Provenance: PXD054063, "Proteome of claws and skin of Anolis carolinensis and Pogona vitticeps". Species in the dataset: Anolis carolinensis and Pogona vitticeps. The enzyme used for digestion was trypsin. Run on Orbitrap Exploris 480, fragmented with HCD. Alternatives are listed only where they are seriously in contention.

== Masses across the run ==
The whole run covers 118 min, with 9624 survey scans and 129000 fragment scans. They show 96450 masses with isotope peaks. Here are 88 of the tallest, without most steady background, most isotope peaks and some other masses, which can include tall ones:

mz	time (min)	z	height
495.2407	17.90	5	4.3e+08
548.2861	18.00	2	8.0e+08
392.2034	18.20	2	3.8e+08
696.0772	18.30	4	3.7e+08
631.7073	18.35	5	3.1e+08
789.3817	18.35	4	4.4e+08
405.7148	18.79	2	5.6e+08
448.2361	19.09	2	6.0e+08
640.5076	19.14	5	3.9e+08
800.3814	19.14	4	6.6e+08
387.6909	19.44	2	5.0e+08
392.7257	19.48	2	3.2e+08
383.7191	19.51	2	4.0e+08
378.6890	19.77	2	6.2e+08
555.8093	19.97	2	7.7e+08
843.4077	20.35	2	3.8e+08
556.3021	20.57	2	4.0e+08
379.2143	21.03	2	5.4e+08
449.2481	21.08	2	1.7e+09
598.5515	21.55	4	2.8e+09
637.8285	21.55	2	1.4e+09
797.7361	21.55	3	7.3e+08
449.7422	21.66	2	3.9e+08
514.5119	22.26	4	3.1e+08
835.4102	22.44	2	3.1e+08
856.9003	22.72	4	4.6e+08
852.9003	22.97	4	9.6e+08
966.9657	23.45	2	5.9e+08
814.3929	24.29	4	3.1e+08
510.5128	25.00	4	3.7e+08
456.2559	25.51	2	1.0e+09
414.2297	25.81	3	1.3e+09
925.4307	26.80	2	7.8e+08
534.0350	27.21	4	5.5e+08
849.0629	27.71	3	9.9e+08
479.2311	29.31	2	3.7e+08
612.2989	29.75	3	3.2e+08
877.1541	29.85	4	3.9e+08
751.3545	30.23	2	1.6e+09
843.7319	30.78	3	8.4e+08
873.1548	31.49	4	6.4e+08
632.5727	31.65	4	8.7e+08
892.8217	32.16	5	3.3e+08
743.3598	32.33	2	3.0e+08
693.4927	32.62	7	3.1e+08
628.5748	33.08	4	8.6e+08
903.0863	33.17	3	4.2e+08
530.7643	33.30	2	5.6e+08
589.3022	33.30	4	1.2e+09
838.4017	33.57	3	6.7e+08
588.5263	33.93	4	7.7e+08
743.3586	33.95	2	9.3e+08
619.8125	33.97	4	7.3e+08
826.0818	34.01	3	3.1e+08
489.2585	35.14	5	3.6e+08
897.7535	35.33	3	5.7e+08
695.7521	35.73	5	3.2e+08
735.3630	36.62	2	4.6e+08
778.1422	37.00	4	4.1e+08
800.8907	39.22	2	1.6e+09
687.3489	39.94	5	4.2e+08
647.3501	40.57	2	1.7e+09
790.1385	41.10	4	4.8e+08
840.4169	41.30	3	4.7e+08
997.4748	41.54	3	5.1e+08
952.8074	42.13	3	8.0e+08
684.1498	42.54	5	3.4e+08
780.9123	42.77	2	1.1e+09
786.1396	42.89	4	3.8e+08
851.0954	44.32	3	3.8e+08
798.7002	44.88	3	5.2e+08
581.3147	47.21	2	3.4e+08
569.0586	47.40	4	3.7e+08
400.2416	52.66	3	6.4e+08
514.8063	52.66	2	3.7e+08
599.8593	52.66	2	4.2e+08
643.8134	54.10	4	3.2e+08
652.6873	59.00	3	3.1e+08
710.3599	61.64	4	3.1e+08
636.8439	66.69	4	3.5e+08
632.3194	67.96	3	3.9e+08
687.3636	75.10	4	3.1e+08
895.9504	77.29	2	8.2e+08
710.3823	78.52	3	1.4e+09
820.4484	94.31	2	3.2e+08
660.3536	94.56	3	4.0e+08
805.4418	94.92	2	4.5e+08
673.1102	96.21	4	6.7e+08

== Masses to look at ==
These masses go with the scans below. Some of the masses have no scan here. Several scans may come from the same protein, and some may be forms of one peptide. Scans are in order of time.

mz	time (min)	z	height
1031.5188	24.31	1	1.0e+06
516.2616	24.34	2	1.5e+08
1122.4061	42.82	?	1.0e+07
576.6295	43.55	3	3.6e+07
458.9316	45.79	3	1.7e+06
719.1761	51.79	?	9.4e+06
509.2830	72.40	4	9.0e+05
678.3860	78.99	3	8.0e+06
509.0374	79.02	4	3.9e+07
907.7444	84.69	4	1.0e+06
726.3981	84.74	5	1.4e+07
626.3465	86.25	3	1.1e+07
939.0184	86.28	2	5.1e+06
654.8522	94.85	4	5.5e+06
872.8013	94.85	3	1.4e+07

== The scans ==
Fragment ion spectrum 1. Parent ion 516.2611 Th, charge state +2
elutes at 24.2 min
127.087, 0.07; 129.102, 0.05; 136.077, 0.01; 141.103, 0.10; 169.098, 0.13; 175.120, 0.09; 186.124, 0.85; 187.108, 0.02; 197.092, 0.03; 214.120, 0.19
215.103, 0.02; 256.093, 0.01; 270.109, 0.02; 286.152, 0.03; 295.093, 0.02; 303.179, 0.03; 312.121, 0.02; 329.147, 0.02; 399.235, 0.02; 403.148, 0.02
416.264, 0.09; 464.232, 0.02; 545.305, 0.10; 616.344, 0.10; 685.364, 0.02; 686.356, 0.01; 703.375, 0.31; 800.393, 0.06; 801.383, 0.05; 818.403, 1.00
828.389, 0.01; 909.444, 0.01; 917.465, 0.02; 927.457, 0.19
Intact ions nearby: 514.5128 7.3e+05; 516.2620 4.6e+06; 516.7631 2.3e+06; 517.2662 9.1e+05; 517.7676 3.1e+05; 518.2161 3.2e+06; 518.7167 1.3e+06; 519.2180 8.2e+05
Match: NVDSAELQR (prob. 99%)
Source protein: Collagen alpha-3(VI) chain isoform X2 (COL6A3, A0A6J0UD58)
Fragment ions:
- y1, 175.120
- a2, 186.124
- int(VD-CO), 187.108
- b2-NH3, 197.092
- b2, 214.120
- int(VD), 215.103
- y2-NH3, 286.152
- y2, 303.179
- b3-NH3, 312.121
- b3, 329.147
- y3-NH3, 399.235
- int(DSAE), 403.148
- y3, 416.264
- y4, 545.305
- y5, 616.344
- y6-H2O, 685.364
- y6-NH3, 686.356
- y6, 703.375
- y7-H2O, 800.393
- y7-NH3, 801.383
- y7, 818.403
- y8, 917.465

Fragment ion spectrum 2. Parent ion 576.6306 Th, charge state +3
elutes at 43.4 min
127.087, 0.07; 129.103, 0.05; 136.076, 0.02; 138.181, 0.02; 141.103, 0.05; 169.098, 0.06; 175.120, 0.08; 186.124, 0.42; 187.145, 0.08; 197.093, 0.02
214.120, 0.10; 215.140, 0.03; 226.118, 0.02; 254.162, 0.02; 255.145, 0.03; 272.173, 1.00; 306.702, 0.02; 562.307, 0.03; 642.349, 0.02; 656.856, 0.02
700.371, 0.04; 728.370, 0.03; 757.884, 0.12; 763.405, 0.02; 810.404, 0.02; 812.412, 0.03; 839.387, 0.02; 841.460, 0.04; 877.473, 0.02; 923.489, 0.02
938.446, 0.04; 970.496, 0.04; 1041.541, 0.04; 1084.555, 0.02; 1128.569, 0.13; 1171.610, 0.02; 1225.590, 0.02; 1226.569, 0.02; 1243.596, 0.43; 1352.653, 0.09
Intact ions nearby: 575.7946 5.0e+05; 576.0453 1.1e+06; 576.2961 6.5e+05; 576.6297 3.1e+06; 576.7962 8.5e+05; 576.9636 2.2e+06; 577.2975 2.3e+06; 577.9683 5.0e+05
Match: NVDSAELQRITNDPR (prob. 90%)
Source protein: Collagen alpha-3(VI) chain isoform X2 (COL6A3, A0A6J0UD58)
Fragment ions:
- y1, 175.120
- a2, 186.124
- int(IT-CO), 187.145
- b2-NH3, 197.093
- b2, 214.120
- int(IT), 215.140
- y2-H2O, 254.162
- y2-NH3, 255.145
- y2, 272.173
- y11(2+), 656.856
- y12(2+), 700.371
- y13(2+), 757.884
- b8-H2O, 839.387

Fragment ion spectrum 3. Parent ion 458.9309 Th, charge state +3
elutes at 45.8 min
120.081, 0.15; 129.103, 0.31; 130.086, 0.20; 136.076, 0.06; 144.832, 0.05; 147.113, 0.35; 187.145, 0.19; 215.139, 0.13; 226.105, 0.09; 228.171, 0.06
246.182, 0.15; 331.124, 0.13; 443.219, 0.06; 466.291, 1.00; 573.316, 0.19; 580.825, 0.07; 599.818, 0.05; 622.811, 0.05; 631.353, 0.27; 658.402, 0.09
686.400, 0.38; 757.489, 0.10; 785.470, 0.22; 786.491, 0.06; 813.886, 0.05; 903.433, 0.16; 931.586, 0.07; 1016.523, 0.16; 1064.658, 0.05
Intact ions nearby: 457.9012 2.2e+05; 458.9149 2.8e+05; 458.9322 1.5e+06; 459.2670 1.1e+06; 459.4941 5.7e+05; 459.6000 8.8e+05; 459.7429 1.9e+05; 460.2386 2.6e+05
Match: ITNDPRTAFIVK (prob. 98%)
Source protein: Collagen alpha-3(VI) chain isoform X2 (COL6A3, A0A6J0UD58)
Fragment ions:
- Imm-F, 120.081
- y1-H2O, 129.103
- y1-NH3, 130.086
- y1, 147.113
- a2, 187.145
- b2, 215.139
- y2-H2O, 228.171
- y2, 246.182
- int(TND), 331.124
- y8(2+), 466.291
- int(PRTAF), 573.316
- y10(2+), 580.825
- y11(2+), 631.353
- int(PRTAFI), 686.400
- b9, 1016.523

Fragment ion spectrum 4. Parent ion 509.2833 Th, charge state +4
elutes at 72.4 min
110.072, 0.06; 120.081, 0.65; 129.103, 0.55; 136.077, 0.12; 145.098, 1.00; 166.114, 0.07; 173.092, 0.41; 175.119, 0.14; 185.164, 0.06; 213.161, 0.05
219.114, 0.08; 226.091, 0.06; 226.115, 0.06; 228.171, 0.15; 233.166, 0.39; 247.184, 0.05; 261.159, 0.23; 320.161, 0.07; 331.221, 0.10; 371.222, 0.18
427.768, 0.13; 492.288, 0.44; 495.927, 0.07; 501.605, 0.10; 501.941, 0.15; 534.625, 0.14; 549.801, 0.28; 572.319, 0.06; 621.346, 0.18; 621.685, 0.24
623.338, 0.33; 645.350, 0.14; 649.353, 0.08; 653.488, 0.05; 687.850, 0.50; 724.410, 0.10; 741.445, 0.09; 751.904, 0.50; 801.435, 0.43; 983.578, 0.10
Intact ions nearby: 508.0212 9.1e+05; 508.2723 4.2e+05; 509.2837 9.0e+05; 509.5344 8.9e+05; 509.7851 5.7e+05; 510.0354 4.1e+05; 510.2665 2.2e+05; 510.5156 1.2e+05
Match: TAFIVKEFN[Deamidated]ELPAIERR (prob. 99%)
Source protein: Collagen alpha-3(VI) chain isoform X2 (COL6A3, A0A6J0UD58)
Fragment ions:
- Imm-F, 120.081
- a2, 145.098
- y2(2+), 166.114
- b2, 173.092
- y1, 175.119
- int(IV-CO), 185.164
- int(IV), 213.161
- int(AF), 219.114
- int(VK), 228.171
- int(FI-CO), 233.166
- int(FI), 261.159
- b3, 320.161
- y2, 331.221
- y6(2+), 371.222
- y7(2+), 427.768
- y8(2+), 492.288
- y12(3+), 501.605
- y12(3+) iso1, 501.941
- y13(3+), 534.625
- y9(2+), 549.801
- y14(3+), 572.319
- y15(3+), 621.346
- y15(3+) iso1, 621.685
- y10(2+), 623.338
- y11(2+), 687.850
- y6-NH3, 724.410
- y6, 741.445
- y12(2+), 751.904
- y13(2+), 801.435
- y8, 983.578

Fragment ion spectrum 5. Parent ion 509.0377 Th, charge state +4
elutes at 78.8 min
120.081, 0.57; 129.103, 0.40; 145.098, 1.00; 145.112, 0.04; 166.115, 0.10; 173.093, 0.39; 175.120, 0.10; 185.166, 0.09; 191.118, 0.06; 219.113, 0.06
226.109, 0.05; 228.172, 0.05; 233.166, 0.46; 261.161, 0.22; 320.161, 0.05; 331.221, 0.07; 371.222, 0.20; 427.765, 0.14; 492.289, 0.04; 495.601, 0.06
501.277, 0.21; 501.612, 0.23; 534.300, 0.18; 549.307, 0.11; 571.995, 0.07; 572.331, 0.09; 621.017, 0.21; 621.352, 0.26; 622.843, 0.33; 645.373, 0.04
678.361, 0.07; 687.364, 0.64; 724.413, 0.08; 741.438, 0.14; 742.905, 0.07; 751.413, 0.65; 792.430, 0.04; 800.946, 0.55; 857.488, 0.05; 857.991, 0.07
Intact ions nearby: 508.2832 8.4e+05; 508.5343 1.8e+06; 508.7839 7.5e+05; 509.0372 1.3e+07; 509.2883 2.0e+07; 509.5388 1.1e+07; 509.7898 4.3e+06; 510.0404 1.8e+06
Compared with scan 4, the neutral mass is about 0.98 Da lighter. Recurring here: that scan's b3, y1, y2, y2(2+), y6, y6(2+), y7(2+) and y8(2+). Shifted by that mass, divided by the ion's charge: scan 4's y9(2+) to 549.307, y10(2+) to 622.843, y11(2+) to 687.364, y12(2+) to 751.413, y12(3+) to 501.277.
Match: TAFIVKEFNELPAIERR (prob. 99%)
Source protein: Collagen alpha-3(VI) chain isoform X2 (COL6A3, A0A6J0UD58)
Fragment ions:
- Imm-F, 120.081
- a2, 145.098
- y2(2+), 166.115
- b2, 173.093
- y1, 175.120
- int(AF-CO), 191.118
- int(AF), 219.113
- int(VK), 228.172
- int(FI-CO), 233.166
- int(FI), 261.161
- b3, 320.161
- y2, 331.221
- y6(2+), 371.222
- y7(2+), 427.765
- y8(2+), 492.289
- y12(3+), 501.277
- y12(3+) iso1, 501.612
- y13(3+), 534.300
- y9(2+), 549.307
- y14(3+), 571.995
- y14(3+) iso1, 572.331
- y15(3+), 621.017
- y15(3+) iso1, 621.352
- y10(2+), 622.843
- y11-H2O(2+), 678.361
- y11(2+), 687.364
- y6-NH3, 724.413
- y6, 741.438
- y12-NH3(2+), 742.905
- y12(2+), 751.413
- y13-NH3(2+), 792.430
- y13(2+), 800.946
- y14(2+), 857.488
- y14(2+) iso1, 857.991

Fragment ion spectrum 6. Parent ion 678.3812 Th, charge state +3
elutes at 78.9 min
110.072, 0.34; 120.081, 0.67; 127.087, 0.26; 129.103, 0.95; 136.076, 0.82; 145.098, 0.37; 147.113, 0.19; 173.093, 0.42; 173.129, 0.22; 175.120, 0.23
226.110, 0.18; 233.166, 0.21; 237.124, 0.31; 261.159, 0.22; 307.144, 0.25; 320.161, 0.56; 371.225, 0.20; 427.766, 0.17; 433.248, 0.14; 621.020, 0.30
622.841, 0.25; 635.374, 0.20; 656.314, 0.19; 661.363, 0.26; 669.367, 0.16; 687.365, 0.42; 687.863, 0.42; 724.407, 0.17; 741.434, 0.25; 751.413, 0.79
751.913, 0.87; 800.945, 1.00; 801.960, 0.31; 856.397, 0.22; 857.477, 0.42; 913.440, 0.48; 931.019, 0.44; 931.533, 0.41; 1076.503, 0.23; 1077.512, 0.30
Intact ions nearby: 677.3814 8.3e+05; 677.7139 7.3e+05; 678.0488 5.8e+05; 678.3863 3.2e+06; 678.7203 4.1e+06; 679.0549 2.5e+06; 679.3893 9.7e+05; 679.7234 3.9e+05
The same neutral mass as scan 5, at another charge and at about the same time. The peaks in common include that scan's y6(2+), y7(2+), y10(2+), y11(2+), y12(2+), y13(2+), y14(2+) and y15(3+).
Match: TAFIVKEFNELPAIERR (prob. 99%)
Source protein: Collagen alpha-3(VI) chain isoform X2 (COL6A3, A0A6J0UD58)
Fragment ions:
- Imm-F, 120.081
- a2, 145.098
- b2, 173.093
- y1, 175.120
- int(FI-CO), 233.166
- int(FI), 261.159
- b3, 320.161
- y6(2+), 371.225
- y7(2+), 427.766
- b4, 433.248
- y15(3+), 621.020
- y10(2+), 622.841
- y11(2+), 687.365
- y11(2+) iso1, 687.863
- y6-NH3, 724.407
- y6, 741.434
- y12(2+), 751.413
- y12(2+) iso1, 751.913
- y13(2+), 800.945
- y14(2+), 857.477
- y15(2+), 931.019
Probably co-isolated: NLDRAVEDYVAEYSVC[Carbamidomethyl]K [z=3] - y1 147.113, y2 307.144, y5 656.314, b6 669.367, b8 913.440, b9 1076.503

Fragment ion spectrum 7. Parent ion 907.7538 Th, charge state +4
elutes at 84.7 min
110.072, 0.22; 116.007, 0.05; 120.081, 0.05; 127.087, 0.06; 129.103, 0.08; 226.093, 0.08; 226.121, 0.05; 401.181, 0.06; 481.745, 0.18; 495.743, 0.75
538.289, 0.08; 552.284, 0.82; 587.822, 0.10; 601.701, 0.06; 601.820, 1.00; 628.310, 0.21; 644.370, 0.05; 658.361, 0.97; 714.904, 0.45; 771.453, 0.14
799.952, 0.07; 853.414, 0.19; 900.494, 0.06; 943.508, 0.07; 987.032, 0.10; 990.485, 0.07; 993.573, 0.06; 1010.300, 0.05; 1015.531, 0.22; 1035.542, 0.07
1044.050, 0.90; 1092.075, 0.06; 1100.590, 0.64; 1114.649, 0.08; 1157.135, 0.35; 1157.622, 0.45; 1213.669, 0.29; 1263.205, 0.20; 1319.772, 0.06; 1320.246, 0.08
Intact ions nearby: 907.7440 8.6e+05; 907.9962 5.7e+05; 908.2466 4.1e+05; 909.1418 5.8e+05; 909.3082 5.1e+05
Match: REDQVPQHLVLLLGGSSQDDIGRPATVLQTSGIK (prob. 90%)
Source protein: Collagen alpha-3(VI) chain isoform X2 (COL6A3, A0A6J0UD58)
Fragment ions:
- Imm-H, 110.072
- y1-H2O, 129.103
- int(PQ), 226.121
- b3, 401.181
- b8(2+), 495.743
- b9(2+), 552.284
- b10(2+), 601.820
- b5, 628.310
- b11(2+), 658.361
- b12(2+), 714.904
- b13(2+), 771.453
- b14(2+), 799.952
- b7, 853.414
- y18(2+), 943.508
- y19(2+), 987.032
- b8, 990.485
- y20(2+), 1015.531
- y21-NH3(2+), 1035.542
- y21(2+), 1044.050
- y22-NH3(2+), 1092.075
- y22(2+), 1100.590
- y11, 1114.649
- y23(2+), 1157.135
- y24(2+), 1213.669
- y25(2+), 1263.205

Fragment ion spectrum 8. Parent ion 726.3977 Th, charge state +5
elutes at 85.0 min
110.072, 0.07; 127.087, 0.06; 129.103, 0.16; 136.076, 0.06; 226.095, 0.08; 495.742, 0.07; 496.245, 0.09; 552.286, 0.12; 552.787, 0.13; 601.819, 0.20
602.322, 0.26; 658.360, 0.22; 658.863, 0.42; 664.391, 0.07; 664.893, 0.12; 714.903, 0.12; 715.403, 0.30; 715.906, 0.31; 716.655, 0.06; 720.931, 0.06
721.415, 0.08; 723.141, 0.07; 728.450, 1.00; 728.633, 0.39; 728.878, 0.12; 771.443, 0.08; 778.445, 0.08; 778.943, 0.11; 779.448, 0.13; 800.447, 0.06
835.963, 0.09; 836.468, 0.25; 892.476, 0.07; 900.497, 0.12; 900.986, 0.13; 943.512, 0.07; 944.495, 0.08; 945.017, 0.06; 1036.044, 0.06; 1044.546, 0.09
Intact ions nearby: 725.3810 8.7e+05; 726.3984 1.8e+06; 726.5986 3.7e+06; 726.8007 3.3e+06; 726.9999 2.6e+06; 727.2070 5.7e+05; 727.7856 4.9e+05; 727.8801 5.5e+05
Same neutral mass as scan 7, at another charge and at about the same time. Recurring here: scan 7's b8(2+), b9(2+), b10(2+), b11(2+), b12(2+), b13(2+) and y18(2+).
Match: REDQVPQHLVLLLGGSSQDDIGRPATVLQTSGIK (prob. 90%)
Source protein: Collagen alpha-3(VI) chain isoform X2 (COL6A3, A0A6J0UD58)
Fragment ions:
- Imm-H, 110.072
- y1-H2O, 129.103
- b8(2+), 495.742
- b8(2+) iso1, 496.245
- b9(2+), 552.286
- b9(2+) iso1, 552.787
- b10(2+), 601.819
- b10(2+) iso1, 602.322
- b11(2+), 658.360
- y13(2+), 664.391
- b12(2+), 714.903
- y14(2+), 720.931
- b13(2+), 771.443
- y15(2+), 778.445
- y15(2+) iso1, 778.943
- y15(2+) iso2, 779.448
- y16(2+), 835.963
- y18(2+), 943.512

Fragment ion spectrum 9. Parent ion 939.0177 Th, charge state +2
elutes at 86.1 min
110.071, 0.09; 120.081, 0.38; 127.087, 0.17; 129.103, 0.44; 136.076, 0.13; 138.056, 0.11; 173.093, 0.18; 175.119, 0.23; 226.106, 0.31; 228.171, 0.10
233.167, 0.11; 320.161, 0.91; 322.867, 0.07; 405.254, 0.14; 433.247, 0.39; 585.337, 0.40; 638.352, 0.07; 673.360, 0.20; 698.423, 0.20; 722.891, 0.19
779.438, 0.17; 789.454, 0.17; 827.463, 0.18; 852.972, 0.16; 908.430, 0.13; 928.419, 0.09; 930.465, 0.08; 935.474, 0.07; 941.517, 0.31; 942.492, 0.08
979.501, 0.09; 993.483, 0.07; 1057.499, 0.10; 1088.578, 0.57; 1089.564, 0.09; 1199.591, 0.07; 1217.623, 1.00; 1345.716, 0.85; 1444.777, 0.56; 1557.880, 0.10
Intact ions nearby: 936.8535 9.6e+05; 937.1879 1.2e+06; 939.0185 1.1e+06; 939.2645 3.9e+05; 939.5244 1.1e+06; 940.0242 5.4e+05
Against scan 5, the neutral mass is about 156.10 Da lighter. Shared peaks include scan 5's b2, b3 and y1. Shifted by that mass, divided by the ion's charge: scan 5's y6 to 585.337 (y5 here), y12(2+) to 673.360 (y11(2+) here), y13(2+) to 722.891 (y12(2+) here), y14(2+) to 779.438 (y13(2+) here).
Match: TAFIVKEFNELPAIER (prob. 99%)
Source protein: Collagen alpha-3(VI) chain isoform X2 (COL6A3, A0A6J0UD58)
Fragment ions:
- Imm-F, 120.081
- b2, 173.093
- y1, 175.119
- int(VK), 228.171
- b3, 320.161
- a4, 405.254
- b4, 433.247
- y5, 585.337
- y11(2+), 673.360
- y6, 698.423
- y12(2+), 722.891
- y13(2+), 779.438
- b7, 789.454
- y7, 827.463
- y14(2+), 852.972
- y8, 941.517
- y9, 1088.578
- y10, 1217.623
- y11, 1345.716
- y12, 1444.777
- y13, 1557.880

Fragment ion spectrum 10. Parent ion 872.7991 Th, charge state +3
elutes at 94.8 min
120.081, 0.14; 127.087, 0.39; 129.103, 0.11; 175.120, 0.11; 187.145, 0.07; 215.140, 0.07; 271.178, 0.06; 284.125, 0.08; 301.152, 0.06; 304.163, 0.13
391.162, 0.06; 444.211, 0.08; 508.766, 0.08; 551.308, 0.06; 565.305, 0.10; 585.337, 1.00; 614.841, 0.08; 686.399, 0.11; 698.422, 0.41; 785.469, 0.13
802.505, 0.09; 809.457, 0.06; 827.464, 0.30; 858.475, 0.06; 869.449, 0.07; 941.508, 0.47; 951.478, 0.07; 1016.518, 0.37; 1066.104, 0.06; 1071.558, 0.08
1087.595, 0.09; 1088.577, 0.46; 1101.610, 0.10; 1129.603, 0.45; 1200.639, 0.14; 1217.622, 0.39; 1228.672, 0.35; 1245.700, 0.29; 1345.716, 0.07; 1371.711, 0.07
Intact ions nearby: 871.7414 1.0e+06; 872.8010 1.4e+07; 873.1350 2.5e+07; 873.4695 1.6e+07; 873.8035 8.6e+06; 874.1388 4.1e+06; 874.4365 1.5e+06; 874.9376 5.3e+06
Against scan 9, the neutral mass is about 739.35 Da heavier. Recurring here: scan 9's y1, y5, y6, y7, y8, y9 and y10.
Match: ITNDPRTAFIVK[Carbamyl]EFNELPAIER (prob. 90%)
Source protein: Collagen alpha-3(VI) chain isoform X2 (COL6A3, A0A6J0UD58)
Fragment ions:
- Imm-F, 120.081
- y1, 175.120
- a2, 187.145
- b2, 215.140
- int(VK[Carbamyl]), 271.178
- int(K[Carbamyl]E), 301.152
- y2, 304.163
- int(EFN), 391.162
- b4, 444.211
- b9(2+), 508.766
- b10(2+), 565.305
- y5, 585.337
- b11(2+), 614.841
- int(PRTAFI), 686.399
- y6, 698.422
- y7-H2O, 809.457
- y7, 827.464
- b8, 869.449
- y8, 941.508
- b16-NH3(2+), 951.478
- b9, 1016.518
- y9-NH3, 1071.558
- y9, 1088.577
- a10, 1101.610
- b10, 1129.603
- y10, 1217.622
- b11, 1228.672

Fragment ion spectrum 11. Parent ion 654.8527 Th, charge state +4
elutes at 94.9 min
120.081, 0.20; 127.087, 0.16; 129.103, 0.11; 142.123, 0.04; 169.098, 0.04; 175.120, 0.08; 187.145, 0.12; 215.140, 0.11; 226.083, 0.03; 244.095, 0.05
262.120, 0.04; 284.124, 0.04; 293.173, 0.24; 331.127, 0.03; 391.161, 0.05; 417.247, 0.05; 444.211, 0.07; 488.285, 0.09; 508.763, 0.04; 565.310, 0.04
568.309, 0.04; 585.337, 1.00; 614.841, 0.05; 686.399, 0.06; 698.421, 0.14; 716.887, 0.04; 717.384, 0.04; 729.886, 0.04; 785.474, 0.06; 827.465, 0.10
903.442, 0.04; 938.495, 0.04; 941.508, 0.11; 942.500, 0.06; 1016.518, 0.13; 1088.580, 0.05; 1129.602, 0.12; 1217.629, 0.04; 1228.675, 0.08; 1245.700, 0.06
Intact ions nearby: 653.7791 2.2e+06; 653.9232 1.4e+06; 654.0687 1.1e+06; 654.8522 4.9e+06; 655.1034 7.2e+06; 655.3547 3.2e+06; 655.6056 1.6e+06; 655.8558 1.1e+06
Same neutral mass as scan 10, at another charge and at about the same time. The peaks in common include scan 10's b11(2+), y1, y5, y6, y7, y8, y9 and y10.
Match: ITNDPRTAFIVK[Carbamyl]EFNELPAIER (prob. 90%)
Source protein: Collagen alpha-3(VI) chain isoform X2 (COL6A3, A0A6J0UD58)
Fragment ions:
- Imm-F, 120.081
- int(PA), 169.098
- y1, 175.120
- a2, 187.145
- b2, 215.140
- int(NE-H2O), 226.083
- int(NE), 244.095
- int(FN), 262.120
- y5(2+), 293.173
- int(TND), 331.127
- int(EFN), 391.161
- y3, 417.247
- b4, 444.211
- y4, 488.285
- b9(2+), 508.763
- b10(2+), 565.310
- y5-NH3, 568.309
- y5, 585.337
- b11(2+), 614.841
- int(PRTAFI), 686.399
- y6, 698.421
- y7, 827.465
- y8, 941.508
- b9, 1016.518
- y9, 1088.580
- b10, 1129.602
- y10, 1217.629
- b11, 1228.675

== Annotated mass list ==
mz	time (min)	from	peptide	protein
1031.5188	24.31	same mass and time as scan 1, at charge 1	NVDSAELQR	COL6A3
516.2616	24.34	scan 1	NVDSAELQR	COL6A3
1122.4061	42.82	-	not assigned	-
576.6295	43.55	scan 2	NVDSAELQRITNDPR	COL6A3
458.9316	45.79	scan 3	ITNDPRTAFIVK	COL6A3
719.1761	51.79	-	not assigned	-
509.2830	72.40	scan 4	TAFIVKEFN[Deamidated]ELPAIERR	COL6A3
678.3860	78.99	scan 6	TAFIVKEFNELPAIERR	COL6A3
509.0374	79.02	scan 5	TAFIVKEFNELPAIERR	COL6A3
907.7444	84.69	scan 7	REDQVPQHLVLLLGGSSQDDIGRPATVLQTSGIK	COL6A3
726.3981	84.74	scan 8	REDQVPQHLVLLLGGSSQDDIGRPATVLQTSGIK	COL6A3
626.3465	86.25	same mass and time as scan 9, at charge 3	TAFIVKEFNELPAIER	COL6A3
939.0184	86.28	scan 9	TAFIVKEFNELPAIER	COL6A3
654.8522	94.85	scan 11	ITNDPRTAFIVK[Carbamyl]EFNELPAIER	COL6A3
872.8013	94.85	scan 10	ITNDPRTAFIVK[Carbamyl]EFNELPAIER	COL6A3

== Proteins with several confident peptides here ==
- Scans 1, 2, 3, 4, 5, 6, 7, 8, 9, 10 and 11: 7 peptides of Collagen alpha-3(VI) chain isoform X2 (COL6A3, A0A6J0UD58). These scans cover residues 1540-1573 and 1581-1612 of its 3058 residues.